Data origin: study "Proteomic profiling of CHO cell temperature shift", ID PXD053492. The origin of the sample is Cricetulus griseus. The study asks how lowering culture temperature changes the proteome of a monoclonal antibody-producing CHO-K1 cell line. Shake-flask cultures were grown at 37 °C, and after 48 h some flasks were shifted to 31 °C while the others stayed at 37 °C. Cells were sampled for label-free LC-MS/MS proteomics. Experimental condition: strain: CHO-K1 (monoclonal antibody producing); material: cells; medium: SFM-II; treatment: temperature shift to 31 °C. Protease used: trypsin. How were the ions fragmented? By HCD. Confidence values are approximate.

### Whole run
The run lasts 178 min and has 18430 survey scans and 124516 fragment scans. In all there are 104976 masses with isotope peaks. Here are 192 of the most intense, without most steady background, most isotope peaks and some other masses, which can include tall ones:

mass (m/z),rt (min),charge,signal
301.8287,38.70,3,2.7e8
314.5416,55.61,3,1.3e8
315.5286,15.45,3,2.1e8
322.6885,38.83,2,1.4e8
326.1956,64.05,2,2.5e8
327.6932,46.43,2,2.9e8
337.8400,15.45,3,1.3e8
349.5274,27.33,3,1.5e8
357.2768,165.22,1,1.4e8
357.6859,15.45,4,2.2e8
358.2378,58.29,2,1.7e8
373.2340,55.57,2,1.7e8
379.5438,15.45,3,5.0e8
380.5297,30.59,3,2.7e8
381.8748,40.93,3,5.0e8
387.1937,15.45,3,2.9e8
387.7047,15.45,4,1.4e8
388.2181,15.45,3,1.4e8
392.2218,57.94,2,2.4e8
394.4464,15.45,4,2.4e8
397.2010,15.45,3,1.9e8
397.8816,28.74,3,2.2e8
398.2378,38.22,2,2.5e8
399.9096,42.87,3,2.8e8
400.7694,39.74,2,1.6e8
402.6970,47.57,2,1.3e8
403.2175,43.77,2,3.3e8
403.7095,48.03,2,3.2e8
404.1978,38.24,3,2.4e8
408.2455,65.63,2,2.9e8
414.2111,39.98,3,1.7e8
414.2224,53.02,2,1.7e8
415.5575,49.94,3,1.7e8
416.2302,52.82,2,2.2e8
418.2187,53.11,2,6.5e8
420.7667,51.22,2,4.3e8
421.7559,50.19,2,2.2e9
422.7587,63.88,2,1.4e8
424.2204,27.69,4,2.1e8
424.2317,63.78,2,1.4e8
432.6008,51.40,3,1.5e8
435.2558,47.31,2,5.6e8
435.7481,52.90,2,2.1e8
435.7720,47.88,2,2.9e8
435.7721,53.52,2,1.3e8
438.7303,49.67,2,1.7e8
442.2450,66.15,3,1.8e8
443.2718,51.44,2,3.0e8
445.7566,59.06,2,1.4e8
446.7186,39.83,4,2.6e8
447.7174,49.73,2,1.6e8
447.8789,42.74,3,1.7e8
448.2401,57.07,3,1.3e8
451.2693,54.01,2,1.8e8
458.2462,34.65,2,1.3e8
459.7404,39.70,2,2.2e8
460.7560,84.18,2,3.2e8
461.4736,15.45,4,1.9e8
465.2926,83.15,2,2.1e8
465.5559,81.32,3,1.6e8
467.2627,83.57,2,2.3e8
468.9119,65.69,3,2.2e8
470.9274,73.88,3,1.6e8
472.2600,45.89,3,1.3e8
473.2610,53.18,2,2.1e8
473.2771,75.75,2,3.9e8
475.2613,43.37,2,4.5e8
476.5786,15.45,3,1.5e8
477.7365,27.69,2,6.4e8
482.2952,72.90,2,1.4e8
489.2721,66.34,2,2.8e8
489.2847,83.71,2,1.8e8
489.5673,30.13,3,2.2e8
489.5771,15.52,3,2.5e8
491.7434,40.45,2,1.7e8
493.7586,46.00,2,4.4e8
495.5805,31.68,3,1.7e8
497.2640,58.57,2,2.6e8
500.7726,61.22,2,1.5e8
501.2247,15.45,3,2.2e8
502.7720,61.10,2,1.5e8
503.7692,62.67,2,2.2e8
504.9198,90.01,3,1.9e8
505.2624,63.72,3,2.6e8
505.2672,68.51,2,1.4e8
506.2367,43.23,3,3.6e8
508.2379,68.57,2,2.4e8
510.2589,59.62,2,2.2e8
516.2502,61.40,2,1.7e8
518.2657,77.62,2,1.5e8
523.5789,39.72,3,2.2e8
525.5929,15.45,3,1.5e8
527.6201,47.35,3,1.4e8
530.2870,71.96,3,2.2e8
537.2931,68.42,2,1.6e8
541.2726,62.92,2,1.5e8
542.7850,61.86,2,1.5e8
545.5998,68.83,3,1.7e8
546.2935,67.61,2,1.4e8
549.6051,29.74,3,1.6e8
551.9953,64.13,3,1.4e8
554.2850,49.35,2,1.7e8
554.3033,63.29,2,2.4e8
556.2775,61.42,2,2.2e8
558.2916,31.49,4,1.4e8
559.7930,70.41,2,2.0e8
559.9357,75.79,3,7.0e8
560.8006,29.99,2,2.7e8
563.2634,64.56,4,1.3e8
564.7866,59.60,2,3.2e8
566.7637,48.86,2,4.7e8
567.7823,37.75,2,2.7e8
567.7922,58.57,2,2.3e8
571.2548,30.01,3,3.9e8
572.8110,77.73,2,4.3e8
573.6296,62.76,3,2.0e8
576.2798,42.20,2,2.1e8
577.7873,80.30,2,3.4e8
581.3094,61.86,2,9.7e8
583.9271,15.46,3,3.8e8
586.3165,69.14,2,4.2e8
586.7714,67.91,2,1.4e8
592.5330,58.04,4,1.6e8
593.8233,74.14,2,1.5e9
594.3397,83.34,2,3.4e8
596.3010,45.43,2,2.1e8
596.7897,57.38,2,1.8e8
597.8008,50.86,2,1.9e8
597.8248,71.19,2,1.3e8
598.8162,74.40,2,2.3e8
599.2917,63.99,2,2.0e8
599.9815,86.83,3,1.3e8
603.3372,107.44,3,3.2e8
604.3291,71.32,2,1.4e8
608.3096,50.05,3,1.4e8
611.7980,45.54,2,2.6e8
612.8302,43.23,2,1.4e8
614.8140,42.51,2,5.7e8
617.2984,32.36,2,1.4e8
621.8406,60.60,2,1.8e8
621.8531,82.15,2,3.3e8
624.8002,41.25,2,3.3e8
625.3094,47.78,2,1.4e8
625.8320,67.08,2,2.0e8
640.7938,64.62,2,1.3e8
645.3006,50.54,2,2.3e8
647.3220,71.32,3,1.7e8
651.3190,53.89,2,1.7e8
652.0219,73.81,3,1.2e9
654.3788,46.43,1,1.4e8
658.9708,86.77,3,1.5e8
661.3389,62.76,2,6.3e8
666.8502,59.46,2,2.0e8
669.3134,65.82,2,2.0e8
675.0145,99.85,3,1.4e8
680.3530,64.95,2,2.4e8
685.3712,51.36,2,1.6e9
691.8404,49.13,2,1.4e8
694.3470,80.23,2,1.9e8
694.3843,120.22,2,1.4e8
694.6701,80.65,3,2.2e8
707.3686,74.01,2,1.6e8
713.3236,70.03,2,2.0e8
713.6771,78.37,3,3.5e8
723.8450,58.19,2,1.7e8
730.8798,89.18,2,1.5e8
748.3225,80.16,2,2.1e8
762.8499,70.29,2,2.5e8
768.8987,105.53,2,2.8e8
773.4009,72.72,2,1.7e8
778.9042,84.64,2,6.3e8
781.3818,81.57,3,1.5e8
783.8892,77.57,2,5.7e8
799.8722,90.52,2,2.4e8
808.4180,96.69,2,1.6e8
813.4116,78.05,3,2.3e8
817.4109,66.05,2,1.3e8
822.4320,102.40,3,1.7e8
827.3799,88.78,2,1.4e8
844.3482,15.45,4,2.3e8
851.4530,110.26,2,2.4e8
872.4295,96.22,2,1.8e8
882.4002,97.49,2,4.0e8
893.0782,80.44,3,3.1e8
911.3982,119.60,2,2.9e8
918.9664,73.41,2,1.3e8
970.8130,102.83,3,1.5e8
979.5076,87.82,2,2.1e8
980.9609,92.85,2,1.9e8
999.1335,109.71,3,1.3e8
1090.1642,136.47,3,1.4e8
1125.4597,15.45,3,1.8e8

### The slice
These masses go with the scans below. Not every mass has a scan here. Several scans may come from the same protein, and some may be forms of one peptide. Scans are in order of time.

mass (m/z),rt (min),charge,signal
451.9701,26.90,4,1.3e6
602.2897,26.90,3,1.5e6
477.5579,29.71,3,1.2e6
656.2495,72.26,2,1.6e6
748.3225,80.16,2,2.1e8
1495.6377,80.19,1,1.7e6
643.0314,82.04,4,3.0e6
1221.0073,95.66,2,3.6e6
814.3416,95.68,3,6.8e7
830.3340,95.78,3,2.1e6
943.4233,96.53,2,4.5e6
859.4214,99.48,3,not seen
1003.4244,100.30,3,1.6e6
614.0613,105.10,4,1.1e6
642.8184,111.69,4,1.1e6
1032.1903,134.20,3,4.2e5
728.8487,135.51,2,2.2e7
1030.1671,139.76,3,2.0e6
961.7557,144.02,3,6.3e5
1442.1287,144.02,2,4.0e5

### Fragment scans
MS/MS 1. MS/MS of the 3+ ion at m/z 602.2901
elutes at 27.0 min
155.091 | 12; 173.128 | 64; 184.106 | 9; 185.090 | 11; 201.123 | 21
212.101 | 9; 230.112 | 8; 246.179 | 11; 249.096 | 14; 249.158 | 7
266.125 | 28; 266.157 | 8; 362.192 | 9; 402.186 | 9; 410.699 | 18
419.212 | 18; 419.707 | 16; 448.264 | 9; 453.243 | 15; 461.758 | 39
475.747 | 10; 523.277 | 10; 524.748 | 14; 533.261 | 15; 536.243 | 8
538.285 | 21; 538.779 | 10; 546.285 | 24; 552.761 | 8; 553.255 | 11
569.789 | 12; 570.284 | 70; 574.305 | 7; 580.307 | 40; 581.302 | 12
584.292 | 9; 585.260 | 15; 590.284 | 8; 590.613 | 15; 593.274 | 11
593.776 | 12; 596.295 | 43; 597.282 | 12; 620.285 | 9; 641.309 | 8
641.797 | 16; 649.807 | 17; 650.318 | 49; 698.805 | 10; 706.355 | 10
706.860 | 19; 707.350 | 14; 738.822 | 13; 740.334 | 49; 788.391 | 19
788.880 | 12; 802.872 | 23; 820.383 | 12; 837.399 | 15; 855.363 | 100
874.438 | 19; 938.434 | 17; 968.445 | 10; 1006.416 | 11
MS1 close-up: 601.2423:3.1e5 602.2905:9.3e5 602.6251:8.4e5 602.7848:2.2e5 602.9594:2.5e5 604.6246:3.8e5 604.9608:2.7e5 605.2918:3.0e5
Candidate: TVKHEQNIDC(cam)GGGYVK - almost certain
Labelled peaks: y8 855.363 | a2 173.128 | y7 740.334 | prec-18^3 596.295 | y6 580.307 | y14^2 802.872 | b2 201.123 | b7^2 419.212 | b7-17^2 410.699 | b11^2 641.797 | b9^2 533.261 | b7 837.399 | b9-17^2 524.748 | y13^2 738.822 | b7-17 820.383 | y2 246.179 | y5 523.277 | y9 968.445 | b8^2 475.747 | b6-17 706.355 | b13^2 698.805 | b4-18 448.264 | b6^2 362.192 | int. KH 266.157

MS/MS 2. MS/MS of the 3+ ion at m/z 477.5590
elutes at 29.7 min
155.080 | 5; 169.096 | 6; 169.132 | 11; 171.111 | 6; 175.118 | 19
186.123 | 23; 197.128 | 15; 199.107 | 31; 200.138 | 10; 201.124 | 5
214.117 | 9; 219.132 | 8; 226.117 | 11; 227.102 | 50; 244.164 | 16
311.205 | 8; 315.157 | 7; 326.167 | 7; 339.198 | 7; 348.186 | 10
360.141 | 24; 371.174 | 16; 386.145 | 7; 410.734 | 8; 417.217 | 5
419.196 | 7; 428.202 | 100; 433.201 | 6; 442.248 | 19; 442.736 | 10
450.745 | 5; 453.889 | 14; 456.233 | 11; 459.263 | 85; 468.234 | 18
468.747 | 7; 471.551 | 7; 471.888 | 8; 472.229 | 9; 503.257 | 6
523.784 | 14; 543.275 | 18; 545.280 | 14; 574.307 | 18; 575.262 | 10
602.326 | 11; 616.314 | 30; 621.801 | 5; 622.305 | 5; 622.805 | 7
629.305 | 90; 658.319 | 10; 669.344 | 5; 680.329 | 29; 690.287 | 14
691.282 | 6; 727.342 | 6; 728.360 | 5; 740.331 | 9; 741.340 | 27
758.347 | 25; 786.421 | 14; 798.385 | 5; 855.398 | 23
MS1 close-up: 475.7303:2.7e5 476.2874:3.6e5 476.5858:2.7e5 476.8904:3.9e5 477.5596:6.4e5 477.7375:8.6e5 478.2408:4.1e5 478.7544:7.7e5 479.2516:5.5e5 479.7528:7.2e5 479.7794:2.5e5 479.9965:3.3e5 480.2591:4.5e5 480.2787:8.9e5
Candidate: AKIDDPTDSKPED - more likely than not
Labelled peaks: y12^2 680.329 | y3 360.141 | b5 543.275 | y6 690.287 | b2 200.138 | y5 575.262 | b9^2 472.229 | prec-17^3 471.888 | prec-18^3 471.551

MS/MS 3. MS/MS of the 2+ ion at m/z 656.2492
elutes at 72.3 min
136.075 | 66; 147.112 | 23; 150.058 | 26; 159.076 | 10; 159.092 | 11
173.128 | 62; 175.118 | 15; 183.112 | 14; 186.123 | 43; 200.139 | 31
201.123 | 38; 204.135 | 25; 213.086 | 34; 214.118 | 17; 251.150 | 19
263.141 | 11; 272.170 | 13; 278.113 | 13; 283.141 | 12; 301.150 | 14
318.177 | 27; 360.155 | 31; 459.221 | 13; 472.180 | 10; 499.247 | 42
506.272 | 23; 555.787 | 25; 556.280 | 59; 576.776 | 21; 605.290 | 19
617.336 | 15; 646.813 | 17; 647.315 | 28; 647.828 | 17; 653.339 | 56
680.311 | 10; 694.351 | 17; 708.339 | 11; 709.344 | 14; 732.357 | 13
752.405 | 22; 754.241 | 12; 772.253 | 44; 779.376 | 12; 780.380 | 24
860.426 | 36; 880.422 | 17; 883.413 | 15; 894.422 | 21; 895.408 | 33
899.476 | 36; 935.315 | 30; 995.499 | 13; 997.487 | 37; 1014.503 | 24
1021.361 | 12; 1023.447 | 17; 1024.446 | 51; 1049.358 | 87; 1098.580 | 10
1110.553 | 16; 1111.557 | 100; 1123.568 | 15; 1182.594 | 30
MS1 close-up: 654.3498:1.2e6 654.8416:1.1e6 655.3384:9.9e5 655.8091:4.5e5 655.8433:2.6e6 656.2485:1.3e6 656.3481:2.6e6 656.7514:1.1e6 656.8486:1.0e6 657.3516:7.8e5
Candidate: DMHGDSEYNIM - more likely than not
Labelled peaks: b9 1049.358 | Y immonium 136.075 | b7 772.253 | y3-17 360.155 | b8 935.315 | y1 150.058 | a9 1021.361 | b7-18 754.241 | y2 263.141

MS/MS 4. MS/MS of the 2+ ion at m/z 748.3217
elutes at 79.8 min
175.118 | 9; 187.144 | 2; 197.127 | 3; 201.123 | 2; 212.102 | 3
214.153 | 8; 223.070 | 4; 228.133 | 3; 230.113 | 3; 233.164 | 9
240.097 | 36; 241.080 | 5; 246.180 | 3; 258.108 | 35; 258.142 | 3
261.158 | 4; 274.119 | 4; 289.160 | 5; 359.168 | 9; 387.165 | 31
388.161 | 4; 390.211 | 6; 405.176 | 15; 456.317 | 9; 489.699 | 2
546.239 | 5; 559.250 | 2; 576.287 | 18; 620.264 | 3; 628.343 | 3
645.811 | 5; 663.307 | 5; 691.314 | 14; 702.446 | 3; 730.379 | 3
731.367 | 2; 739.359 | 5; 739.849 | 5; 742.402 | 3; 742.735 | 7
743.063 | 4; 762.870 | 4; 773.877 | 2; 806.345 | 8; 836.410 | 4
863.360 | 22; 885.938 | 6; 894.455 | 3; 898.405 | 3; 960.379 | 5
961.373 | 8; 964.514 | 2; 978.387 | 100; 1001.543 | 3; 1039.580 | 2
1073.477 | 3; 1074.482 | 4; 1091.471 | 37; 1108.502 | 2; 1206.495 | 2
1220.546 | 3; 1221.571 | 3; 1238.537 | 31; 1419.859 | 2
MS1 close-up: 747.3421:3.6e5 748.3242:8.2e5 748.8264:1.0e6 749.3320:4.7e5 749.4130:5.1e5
Candidate: EQFLDGDDWTNR - almost certain
Labelled peaks: y8 978.387 | y9 1091.471 | b2-18 240.097 | b2 258.108 | y10 1238.537 | b3-18 387.165 | y7 863.360 | y4 576.287 | b3 405.176 | y5 691.314 | int. FL-28 233.164 | y1 175.118 | y6 806.345 | y3 390.211 | y8-18 960.379 | y2 289.160 | y9^2 546.239 | b2-17 241.080 | int. FL 261.158 | a2 230.113 | y8^2 489.699

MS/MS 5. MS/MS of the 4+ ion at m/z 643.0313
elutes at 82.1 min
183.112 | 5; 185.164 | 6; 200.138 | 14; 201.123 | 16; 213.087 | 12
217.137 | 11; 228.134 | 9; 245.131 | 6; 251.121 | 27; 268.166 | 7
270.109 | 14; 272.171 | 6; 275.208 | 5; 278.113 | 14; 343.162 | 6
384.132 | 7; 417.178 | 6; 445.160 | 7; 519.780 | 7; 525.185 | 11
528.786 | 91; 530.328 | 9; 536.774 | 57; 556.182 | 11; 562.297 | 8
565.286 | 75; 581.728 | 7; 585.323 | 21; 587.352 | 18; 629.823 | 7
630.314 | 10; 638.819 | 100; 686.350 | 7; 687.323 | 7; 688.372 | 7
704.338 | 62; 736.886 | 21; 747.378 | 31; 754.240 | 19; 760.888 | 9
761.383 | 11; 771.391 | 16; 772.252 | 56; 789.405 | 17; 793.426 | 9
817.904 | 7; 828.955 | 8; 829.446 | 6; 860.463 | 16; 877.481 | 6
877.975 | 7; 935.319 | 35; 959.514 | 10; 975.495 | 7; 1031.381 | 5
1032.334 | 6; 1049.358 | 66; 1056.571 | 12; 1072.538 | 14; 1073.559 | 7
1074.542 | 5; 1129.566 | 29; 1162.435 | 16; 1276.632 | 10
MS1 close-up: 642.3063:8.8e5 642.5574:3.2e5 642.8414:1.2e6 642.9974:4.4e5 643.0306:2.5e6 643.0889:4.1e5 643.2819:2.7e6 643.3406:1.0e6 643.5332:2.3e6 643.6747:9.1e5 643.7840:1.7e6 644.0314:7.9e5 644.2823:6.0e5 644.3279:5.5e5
Candidate: DMHGDSEYNIMFGPDIC(cam)GPGTKK - almost certain
Labelled peaks: y12^2 638.819 | y11^2 565.286 | b9 1049.358 | y13^2 704.338 | y10^2 536.774 | b7 772.252 | b8 935.319 | y7 747.378 | y11 1129.566 | b7-18 754.240 | y6 587.352 | y8 860.463 | b10 1162.435 | int. YN 278.113 | int. GPD 270.109 | int. NI-28 200.138 | y10 1072.538 | int. PD 213.087 | b5 556.182 | int. IM-28 217.137 | b9^2 525.185 | y12 1276.632 | y12-17^2 630.314 | y14^2 760.888 | int. NI 228.134 | y5 530.328 | y12-18^2 629.823 | y15^2 817.904 | b3 384.132 | y9 975.495 | b10^2 581.728 | b9-17 1032.334 | int. FGPD 417.178 | int. IM 245.131 | y2 275.208

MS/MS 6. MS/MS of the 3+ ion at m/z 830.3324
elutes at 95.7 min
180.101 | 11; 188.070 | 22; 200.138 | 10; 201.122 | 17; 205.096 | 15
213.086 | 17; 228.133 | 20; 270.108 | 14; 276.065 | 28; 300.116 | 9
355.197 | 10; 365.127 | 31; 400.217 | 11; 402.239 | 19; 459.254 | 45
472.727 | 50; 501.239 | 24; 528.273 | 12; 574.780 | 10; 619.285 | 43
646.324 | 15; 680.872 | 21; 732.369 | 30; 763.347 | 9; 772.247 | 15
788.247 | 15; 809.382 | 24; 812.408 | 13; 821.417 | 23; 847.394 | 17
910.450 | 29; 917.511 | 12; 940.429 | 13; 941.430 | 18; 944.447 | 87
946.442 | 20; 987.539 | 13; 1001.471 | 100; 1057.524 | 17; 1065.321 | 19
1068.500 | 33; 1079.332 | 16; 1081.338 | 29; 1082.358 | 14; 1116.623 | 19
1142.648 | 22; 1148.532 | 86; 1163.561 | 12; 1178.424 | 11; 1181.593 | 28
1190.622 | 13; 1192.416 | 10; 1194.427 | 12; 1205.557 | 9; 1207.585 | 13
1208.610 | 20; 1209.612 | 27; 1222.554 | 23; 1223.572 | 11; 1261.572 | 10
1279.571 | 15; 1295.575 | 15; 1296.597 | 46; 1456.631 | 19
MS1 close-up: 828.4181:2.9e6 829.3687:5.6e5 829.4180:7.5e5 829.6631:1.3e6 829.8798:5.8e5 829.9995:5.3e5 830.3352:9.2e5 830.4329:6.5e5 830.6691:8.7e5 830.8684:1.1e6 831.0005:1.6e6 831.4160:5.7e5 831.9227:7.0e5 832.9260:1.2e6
Candidate: none found

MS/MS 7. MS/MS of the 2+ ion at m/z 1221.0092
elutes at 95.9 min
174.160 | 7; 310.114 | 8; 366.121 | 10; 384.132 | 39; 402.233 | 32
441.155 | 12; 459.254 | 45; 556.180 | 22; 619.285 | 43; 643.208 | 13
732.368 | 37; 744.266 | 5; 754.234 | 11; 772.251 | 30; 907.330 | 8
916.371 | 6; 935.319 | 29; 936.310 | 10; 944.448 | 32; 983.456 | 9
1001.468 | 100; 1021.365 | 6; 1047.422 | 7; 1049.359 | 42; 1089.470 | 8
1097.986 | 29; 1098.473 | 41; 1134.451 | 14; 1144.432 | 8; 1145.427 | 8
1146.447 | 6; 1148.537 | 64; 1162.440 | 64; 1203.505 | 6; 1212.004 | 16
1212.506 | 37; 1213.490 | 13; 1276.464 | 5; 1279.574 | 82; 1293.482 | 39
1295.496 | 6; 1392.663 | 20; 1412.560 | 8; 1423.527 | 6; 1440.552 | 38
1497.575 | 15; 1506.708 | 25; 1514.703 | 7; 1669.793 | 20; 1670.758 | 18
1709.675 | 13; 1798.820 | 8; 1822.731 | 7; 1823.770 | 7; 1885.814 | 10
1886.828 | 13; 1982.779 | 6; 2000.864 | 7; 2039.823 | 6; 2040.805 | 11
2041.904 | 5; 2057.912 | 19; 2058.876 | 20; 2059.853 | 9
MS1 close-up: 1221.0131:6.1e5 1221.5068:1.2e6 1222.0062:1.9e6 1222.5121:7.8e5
Relative to scan 5, the neutral mass is about 128.09 Da lighter. Shared peaks include scan 5's b3, b5, b7, b8, b9 and b10. Shifted by that mass: scan 5's y5 to 402.233 (y4 here), y6 to 459.254 (y5 here), y7 to 619.285 (y6 here), y8 to 732.368 (y7 here), y10 to 944.448 (y9 here).
Candidate: DMHGDSEYNIMFGPDIC(cam)GPGTK - almost certain
Labelled peaks: y10 1001.468 | y12 1279.574 | b10 1162.440 | y11 1148.537 | y5 459.254 | y6 619.285 | b9 1049.359 | b11 1293.482 | b3 384.132 | b12 1440.552 | y7 732.368 | prec-17^2 1212.506 | y9 944.448 | y4 402.233 | b7 772.251 | y20^2 1097.986 | b8 935.319 | y14 1506.708 | b5 556.180 | y13 1392.663 | y19 2057.912 | prec-18^2 1212.004 | b13 1497.575 | a10 1134.451 | b15 1709.675 | y17 M+1 1886.828 | b6 643.208 | b4 441.155 | b7-18 754.234 | b3-18 366.121 | y17 1885.814 | y10-18 983.456 | a12 1412.560 | int. HGD 310.114 | b10-17 1145.427 | y20-17^2 1089.470 | y16 1798.820 | b10-18 1144.432 | b16 1822.731 | y18 2000.864 | a9 1021.365 | b17 1982.779 | b12-17 1423.527 | b11-17 1276.464

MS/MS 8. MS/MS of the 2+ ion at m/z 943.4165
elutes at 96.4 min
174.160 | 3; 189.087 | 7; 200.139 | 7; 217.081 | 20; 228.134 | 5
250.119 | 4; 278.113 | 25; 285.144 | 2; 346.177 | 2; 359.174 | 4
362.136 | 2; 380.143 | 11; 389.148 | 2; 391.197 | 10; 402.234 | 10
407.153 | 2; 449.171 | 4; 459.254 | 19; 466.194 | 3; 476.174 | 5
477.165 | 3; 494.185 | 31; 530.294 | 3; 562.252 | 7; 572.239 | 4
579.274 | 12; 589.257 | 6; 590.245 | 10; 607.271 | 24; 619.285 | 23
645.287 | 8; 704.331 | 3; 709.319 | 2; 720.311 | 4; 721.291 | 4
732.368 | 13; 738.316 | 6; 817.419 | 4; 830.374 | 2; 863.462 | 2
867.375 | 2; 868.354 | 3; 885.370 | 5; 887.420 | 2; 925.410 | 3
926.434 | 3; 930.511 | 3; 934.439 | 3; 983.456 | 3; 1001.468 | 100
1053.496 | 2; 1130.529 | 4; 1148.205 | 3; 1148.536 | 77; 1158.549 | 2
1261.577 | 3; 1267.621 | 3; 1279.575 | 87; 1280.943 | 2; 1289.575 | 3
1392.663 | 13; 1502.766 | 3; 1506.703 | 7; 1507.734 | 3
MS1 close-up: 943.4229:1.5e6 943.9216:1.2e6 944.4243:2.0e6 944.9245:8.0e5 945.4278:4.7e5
Against scan 7, this peptide measures about 555.19 Da lighter. Shared peaks include scan 7's y5, y6, y7, y10, y11, y12, y13 and y14. Moved by the same mass: that scan's b8 to 380.143 (b3 here), b9 to 494.185 (b4 here), b12 to 885.370 (b7 here).
Candidate: SEYNIMFGPDIC(cam)GPGTK - almost certain
Labelled peaks: y10 1001.468 | y12 1279.575 | y11 1148.536 | b4 494.185 | int. YN 278.113 | b5 607.271 | y6 619.285 | b2 217.081 | y5 459.254 | y7 732.368 | y13 1392.663 | a5 579.274 | b3 380.143 | b5-17 590.245 | y4 402.234 | int. YNI 391.197 | a2 189.087 | y14 1506.703 | int. NI-28 200.139 | b6 738.316 | b5-18 589.257 | b4-18 476.174 | int. NI 228.134 | b7 885.370 | int. YN-28 250.119 | b6-17 721.291 | y11-18 1130.529 | int. NIM 359.174 | y10-18 983.456 | y12-18 1261.577 | b4-17 477.165 | a4 466.194 | y9-18 926.434 | b7-17 868.354 | b7-18 867.375 | b3-18 362.136 | int. DIC(cam) 389.148 | int. EYN 407.153 | y8-17 830.374

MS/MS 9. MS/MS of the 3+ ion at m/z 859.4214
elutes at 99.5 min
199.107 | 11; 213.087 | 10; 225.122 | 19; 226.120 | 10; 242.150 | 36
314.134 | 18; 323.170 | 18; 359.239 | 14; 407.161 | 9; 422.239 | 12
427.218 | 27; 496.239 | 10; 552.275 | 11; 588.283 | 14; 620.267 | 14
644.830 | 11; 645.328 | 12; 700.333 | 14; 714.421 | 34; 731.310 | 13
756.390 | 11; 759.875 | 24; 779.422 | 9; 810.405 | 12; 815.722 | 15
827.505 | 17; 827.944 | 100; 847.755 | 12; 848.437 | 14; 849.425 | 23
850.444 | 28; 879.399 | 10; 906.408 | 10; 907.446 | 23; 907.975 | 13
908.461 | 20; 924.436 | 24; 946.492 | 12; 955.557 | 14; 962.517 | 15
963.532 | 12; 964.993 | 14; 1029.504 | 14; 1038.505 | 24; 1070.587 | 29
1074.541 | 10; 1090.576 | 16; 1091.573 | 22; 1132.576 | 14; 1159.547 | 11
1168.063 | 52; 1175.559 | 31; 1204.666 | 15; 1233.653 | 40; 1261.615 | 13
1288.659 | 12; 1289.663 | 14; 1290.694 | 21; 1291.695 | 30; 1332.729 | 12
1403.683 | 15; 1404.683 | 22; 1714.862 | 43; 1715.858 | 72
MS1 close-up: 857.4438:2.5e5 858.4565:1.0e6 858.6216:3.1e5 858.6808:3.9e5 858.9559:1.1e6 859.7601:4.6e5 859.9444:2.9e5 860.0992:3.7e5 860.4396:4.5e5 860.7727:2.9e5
Candidate: IQGGYEN(deam)VPTIDIHMNQITFER - highly likely
Labelled peaks: y14 M+1 1715.858 | y20^2 1168.063 | y14 1714.862 | b2 242.150 | y9 1175.559 | int. PTID 427.218 | y8 1038.505 | y14-17^2 849.425 | y7 907.446 | y11 M+1 1404.683 | b2-17 225.122 | y11 1403.683 | y17^2 1029.504 | y10 M+1 1289.663 | y16^2 964.993 | y9^2 588.283 | y10 1288.659 | y10^2 M+1 645.328 | y20-17^2 1159.547 | y10^2 644.830 | y4 552.275 | y3^2 226.120 | int. IHMN 496.239 | int. GGYE 407.161

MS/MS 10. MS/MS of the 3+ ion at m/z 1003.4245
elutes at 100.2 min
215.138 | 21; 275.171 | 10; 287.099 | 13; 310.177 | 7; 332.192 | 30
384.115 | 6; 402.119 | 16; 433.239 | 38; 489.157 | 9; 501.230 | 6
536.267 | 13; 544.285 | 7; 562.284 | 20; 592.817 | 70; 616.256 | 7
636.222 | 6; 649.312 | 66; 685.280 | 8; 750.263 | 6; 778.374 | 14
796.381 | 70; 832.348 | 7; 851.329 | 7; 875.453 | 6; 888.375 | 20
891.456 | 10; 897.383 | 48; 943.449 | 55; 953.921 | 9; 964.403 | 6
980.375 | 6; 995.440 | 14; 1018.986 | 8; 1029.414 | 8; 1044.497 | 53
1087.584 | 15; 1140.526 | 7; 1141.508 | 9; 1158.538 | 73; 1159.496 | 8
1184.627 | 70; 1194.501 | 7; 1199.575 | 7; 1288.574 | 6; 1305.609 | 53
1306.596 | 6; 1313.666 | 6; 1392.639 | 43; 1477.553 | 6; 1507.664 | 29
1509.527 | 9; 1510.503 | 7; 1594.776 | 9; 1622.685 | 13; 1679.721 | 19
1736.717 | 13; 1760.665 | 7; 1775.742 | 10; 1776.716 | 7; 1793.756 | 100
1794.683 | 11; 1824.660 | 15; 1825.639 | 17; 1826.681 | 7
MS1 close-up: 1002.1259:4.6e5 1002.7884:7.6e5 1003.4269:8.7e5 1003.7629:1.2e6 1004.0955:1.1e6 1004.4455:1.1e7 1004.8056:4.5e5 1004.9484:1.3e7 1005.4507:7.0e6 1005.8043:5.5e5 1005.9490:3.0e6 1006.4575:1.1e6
Candidate: KPEDWDEEM(ox)DGEW(diox)EPPVIQNPEYK - less likely / KPEDW(diox)DEEM(ox)DGEWEPPVIQNPEYK - less likely
The peaks do not settle the modification site.
Labelled peaks for the leading candidate: y10^2 592.817 | y10 1184.627 | y9 1087.584 | b14 1824.660 | y6 778.374 | y4 536.267 | y7 891.456 | b8 1029.414 | y9^2 544.285 | y2 310.177 | b12 1477.553 | y11 1313.666

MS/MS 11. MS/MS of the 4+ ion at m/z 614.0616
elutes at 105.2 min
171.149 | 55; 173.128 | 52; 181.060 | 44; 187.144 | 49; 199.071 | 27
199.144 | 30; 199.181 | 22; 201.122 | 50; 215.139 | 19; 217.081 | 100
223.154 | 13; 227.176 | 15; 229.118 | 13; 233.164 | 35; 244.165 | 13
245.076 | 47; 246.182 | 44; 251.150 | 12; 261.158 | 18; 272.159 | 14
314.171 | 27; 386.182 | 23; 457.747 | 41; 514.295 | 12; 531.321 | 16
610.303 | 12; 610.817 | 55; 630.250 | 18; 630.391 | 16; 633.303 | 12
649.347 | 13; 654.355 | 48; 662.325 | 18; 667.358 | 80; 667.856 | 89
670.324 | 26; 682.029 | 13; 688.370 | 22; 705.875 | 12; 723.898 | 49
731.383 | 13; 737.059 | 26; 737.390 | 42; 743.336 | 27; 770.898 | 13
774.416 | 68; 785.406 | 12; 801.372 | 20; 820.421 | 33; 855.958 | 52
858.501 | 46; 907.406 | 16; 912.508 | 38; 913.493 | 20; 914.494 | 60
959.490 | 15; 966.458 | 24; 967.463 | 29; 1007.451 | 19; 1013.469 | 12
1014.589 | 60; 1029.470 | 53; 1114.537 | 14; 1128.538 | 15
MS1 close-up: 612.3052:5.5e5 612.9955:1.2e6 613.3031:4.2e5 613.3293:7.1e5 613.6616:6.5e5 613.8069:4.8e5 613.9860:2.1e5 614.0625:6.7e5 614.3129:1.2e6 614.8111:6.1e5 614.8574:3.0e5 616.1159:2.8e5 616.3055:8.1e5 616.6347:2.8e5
Candidate: DEFTHLYTLIVRPDNTYEVK - highly likely
Labelled peaks: a2 217.081 | y11^2 M+1 667.856 | y11^2 667.358 | y13^2 774.416 | y10^2 610.817 | y14^2 855.958 | y12^2 723.898 | y16^3 654.355 | b2 245.076 | y2 246.182 | y18^3 M+1 737.390 | y15^2 912.508 | b6 743.336 | y18^3 737.059 | int. FTH 386.182 | b8 1007.451 | b5 630.250

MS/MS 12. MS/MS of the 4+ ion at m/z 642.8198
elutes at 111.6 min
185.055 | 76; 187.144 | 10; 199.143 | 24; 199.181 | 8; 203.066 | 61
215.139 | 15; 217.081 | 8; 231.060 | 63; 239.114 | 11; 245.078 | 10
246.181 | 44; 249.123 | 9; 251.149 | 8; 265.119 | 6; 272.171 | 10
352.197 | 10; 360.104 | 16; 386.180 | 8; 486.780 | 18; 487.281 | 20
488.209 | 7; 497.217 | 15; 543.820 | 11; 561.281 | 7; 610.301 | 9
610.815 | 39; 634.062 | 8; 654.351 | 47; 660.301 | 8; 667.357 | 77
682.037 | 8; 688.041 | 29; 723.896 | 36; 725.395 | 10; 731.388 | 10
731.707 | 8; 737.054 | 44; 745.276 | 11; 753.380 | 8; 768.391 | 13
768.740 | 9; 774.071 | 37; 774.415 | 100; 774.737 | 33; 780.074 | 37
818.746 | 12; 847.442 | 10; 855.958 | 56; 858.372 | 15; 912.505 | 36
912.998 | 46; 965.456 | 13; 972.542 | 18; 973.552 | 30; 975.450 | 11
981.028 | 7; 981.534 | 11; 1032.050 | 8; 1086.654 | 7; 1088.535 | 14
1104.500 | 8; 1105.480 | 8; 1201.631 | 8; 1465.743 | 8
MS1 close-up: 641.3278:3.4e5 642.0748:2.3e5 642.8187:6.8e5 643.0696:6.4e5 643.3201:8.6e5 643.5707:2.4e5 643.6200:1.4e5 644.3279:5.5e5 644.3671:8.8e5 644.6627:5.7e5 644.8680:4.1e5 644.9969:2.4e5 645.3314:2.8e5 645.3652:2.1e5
Against scan 11, the neutral mass is about 115.03 Da heavier. Shared peaks include scan 11's y10^2, y11^2, y12^2, y13^2, y14^2, y15^2, y16^3 and y18^3. Shifted by that mass: scan 11's b2 to 360.104 (b3 here), b5 to 745.276 (b6 here), b6 to 858.372 (b7 here).
Candidate: DDEFTHLYTLIVRPDNTYEVK - almost certain
Labelled peaks: y13^2 774.415 | y11^2 667.357 | b2 231.060 | a2 203.066 | y14^2 855.958 | y16^3 654.351 | y2 246.181 | y18^3 737.054 | y10^2 610.815 | y19^3 780.074 | y15^2 912.505 | y12^2 723.896 | y17^3 688.041 | b3 360.104 | int. TL 215.139 | b7 858.372 | b18-18^2 1088.535 | y8 965.456 | b6 745.276 | int. TH 239.114 | y16^2 M+1 981.534 | int. DE 245.078 | int. TL-28 187.144 | y14-17^2 847.442 | int. THL 352.197 | int. FT 249.123 | y6 753.380 | int. FTH 386.180 | int. DE-28 217.081 | int. HL 251.149 | y16^2 981.028 | y9^2 561.281 | int. YT 265.119

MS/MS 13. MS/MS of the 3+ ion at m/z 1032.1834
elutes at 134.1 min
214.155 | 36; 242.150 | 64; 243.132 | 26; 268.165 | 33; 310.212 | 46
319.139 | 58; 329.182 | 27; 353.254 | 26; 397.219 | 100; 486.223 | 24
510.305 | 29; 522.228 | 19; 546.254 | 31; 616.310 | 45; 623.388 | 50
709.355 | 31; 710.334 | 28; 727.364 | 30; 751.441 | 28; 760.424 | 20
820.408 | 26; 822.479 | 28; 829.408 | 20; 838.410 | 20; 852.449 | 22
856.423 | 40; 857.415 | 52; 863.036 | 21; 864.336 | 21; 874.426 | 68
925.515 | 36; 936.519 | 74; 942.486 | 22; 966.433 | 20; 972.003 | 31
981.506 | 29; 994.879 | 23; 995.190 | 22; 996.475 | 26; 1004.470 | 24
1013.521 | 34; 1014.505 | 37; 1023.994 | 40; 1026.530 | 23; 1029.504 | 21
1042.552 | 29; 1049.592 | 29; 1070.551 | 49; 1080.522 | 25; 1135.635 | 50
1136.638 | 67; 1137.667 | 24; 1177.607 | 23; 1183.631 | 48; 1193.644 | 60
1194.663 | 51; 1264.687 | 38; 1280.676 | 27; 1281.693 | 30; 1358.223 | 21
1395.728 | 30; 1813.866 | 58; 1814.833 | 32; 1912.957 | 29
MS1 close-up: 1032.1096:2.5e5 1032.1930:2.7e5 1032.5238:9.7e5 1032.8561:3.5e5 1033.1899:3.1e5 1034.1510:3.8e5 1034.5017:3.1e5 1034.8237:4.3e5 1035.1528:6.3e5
Candidate: QLSPTEAFPVLVGDMDNSGSLNAQIIHQL - almost certain
Labelled peaks: y3 397.219 | y8 936.519 | b8 874.426 | y10 1136.638 | b2 242.150 | y11 1193.644 | b8-17 857.415 | y5 623.388 | b10 1070.551 | b11 1183.631 | int. PVL 310.212 | b8-18 856.423 | b12-18 1264.687 | a2 214.155 | b17 1814.833 | int. PTEAF 546.254 | b7-18 709.355 | b7 727.364 | a10 1042.552 | y9 1049.592 | y4 510.305 | b7-17 710.334 | y6 751.441 | y7 822.479 | y12 1280.676 | b3 329.182 | y2-17 243.132 | prec-17^3 1026.530

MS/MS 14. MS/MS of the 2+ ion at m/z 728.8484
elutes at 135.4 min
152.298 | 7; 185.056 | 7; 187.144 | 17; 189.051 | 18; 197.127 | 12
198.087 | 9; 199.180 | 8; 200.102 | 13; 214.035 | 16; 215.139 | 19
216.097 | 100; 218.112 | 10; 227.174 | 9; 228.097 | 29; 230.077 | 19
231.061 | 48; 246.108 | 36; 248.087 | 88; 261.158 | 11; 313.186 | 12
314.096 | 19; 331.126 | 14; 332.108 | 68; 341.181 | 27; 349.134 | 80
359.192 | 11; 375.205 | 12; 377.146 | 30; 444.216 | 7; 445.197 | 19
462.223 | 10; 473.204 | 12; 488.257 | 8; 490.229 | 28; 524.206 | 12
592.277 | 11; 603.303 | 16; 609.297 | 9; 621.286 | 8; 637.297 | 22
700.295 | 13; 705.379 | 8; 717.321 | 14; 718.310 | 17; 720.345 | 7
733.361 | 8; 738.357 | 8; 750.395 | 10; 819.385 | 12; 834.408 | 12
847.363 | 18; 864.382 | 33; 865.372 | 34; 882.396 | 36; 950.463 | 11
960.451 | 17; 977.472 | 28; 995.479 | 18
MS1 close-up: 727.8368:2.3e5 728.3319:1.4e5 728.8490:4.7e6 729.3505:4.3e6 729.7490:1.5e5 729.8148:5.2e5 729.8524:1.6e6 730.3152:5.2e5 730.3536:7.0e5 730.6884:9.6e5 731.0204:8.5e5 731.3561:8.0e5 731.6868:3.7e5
Candidate: SGTIFDNFLITND - almost certain
Labelled peaks: int. TN 216.097 | y2 248.087 | y3 349.134 | y3-17 332.108 | y2-17 231.061 | b8 882.396 | b3 246.108 | b8-17 865.372 | b8-18 864.382 | int. FDN 377.146 | b3-18 228.097 | b9-18 977.472 | int. IFDN 490.229 | b4-18 341.181 | int. TI 215.139 | y2-18 230.077 | b9 995.479 | int. TI-28 187.144 | b7-18 717.321 | y3-18 331.126 | int. TI-18 197.127 | y7-17 819.385 | b4 359.192 | int. IF 261.158 | y4 462.223 | a3 218.112 | int. TN-18 198.087 | int. LI 227.174 | int. LI-28 199.180 | b6 621.286

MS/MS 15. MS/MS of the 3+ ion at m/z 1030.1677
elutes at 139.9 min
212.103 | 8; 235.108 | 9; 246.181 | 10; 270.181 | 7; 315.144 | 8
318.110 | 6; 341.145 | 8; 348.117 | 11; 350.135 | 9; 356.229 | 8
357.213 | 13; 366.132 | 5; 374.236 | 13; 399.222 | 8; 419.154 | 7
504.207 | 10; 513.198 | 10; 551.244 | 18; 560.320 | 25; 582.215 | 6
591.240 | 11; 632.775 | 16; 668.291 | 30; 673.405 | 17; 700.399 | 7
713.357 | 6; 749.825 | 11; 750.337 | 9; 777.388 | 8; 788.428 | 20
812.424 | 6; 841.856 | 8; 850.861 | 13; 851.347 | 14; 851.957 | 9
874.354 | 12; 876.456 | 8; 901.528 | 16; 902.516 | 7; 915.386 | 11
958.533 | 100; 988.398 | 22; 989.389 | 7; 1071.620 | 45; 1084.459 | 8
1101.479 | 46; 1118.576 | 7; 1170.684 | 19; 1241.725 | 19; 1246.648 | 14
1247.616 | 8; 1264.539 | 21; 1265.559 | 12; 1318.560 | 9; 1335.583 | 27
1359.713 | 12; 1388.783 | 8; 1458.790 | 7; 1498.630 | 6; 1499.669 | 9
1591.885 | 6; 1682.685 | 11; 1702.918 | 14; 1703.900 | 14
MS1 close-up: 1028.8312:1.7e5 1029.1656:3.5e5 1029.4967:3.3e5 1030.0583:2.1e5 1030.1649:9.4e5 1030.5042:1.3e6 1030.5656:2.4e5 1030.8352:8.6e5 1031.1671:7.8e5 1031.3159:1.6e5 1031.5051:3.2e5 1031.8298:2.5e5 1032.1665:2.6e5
Candidate: NPEYSPDANIYAYDSFAVLGLDLWQVK - almost certain
Labelled peaks: y8 958.533 | b10 1101.479 | y9 1071.620 | b12 1335.583 | y4 560.320 | b9 988.398 | b11 1264.539 | y6 788.428 | y10 1170.684 | y11 1241.725 | y5 673.405 | y3-17 357.213 | y3 374.236 | b8 874.354 | int. YDS-18 348.117 | b5 591.240 | b15-18 1682.685 | b4 504.207 | int. YAYD 513.198 | y2 246.181 | int. AYD 350.135 | b12-17 1318.560 | int. YA 235.108 | int. WQ 315.144 | b2 212.103 | b10-17 1084.459 | y12 1388.783 | b3 341.145 | y3-18 356.229 | int. LGLD 399.222 | y13-17 1458.790 | int. VLG 270.181 | b13 1498.630 | int. YDS 366.132

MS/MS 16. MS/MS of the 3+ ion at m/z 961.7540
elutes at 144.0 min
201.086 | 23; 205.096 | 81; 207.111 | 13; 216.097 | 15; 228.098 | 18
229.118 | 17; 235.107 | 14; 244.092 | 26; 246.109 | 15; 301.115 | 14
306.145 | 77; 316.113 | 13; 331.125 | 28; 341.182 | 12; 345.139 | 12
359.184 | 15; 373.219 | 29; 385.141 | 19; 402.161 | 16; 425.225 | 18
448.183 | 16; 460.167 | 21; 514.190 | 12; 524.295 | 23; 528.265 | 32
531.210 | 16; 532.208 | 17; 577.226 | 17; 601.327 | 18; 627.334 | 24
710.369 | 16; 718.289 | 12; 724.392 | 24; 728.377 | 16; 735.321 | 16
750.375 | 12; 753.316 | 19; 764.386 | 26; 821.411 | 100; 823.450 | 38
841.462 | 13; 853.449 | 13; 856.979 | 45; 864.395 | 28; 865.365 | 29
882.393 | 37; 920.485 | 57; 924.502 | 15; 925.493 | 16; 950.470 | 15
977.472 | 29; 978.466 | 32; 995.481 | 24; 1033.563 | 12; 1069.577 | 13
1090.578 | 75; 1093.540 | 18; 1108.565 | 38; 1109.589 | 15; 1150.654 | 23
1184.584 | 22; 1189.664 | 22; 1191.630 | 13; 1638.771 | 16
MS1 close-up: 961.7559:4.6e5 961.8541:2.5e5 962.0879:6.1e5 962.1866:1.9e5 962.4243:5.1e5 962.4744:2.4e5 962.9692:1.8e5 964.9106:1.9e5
Compared with scan 14, the neutral mass is about 1426.56 Da heavier. Shared peaks include that scan's b3, b8 and b9.
Candidate: SGTIFDNFLITNDEAYAEEFGNETW - highly likely
Labelled peaks: y1 205.096 | y2 306.145 | b10 1108.565 | b8 882.393 | b9-17 978.466 | b8-17 865.365 | b9-18 977.472 | b8-18 864.395 | int. TND 331.125 | b9 995.481 | int. TNDE 460.167 | y6 753.316 | b3-18 228.098 | y4-17 532.208 | b15 1638.771 | y4-18 531.210 | int. GNET 402.161 | b7 735.321 | int. EFGN 448.183 | b3 246.109 | int. GNE 301.115 | int. DEA 316.113 | int. NET 345.139 | b4-18 341.182

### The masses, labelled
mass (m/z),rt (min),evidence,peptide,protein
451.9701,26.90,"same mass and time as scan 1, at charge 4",TVKHEQNIDC(cam)GGGYVK,CALR
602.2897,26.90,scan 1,TVKHEQNIDC(cam)GGGYVK,CALR
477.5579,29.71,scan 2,AKIDDPTDSKPED (uncertain),"CALR, if the peptide is right"
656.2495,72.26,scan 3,DMHGDSEYNIM (uncertain),"CALR, if the peptide is right"
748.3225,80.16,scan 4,EQFLDGDDWTNR,CALR
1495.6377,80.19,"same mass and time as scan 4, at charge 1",EQFLDGDDWTNR,CALR
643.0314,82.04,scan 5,DMHGDSEYNIMFGPDIC(cam)GPGTKK,CALR
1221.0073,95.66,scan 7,DMHGDSEYNIMFGPDIC(cam)GPGTK,CALR
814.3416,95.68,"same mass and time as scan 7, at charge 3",DMHGDSEYNIMFGPDIC(cam)GPGTK,CALR
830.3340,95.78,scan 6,unknown,-
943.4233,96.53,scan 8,SEYNIMFGPDIC(cam)GPGTK,CALR
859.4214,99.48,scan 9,IQGGYEN(deam)VPTIDIHMNQITFER,"Procollagen-lysine,2-oxoglutarate 5-dioxygenase 1 (A0A061II70)"
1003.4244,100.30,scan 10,KPEDWDEEM(ox)DGEW(diox)EPPVIQNPEYK (only a guess),"CALR, if the peptide is right"
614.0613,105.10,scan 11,DEFTHLYTLIVRPDNTYEVK,CALR
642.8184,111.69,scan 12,DDEFTHLYTLIVRPDNTYEVK,CALR
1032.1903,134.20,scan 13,QLSPTEAFPVLVGDMDNSGSLNAQIIHQL,Translocase of outer mitochondrial membrane 40 (A0A8C2M1E3)
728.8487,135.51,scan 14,SGTIFDNFLITND,CALR
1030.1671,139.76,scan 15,NPEYSPDANIYAYDSFAVLGLDLWQVK,CALR
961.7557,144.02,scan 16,SGTIFDNFLITNDEAYAEEFGNETW,CALR
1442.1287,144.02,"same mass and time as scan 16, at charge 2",SGTIFDNFLITNDEAYAEEFGNETW,CALR

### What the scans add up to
- Scans 1, 4, 5, 7, 8, 11, 12, 14, 15 and 16: 10 peptides of Calreticulin (CALR, Q8K3H7). These scans cover residues 25-36, 96-111, 121-143, 165-185 and 296-347 of its 417 residues. Scans 2, 3 and 10 may belong here too.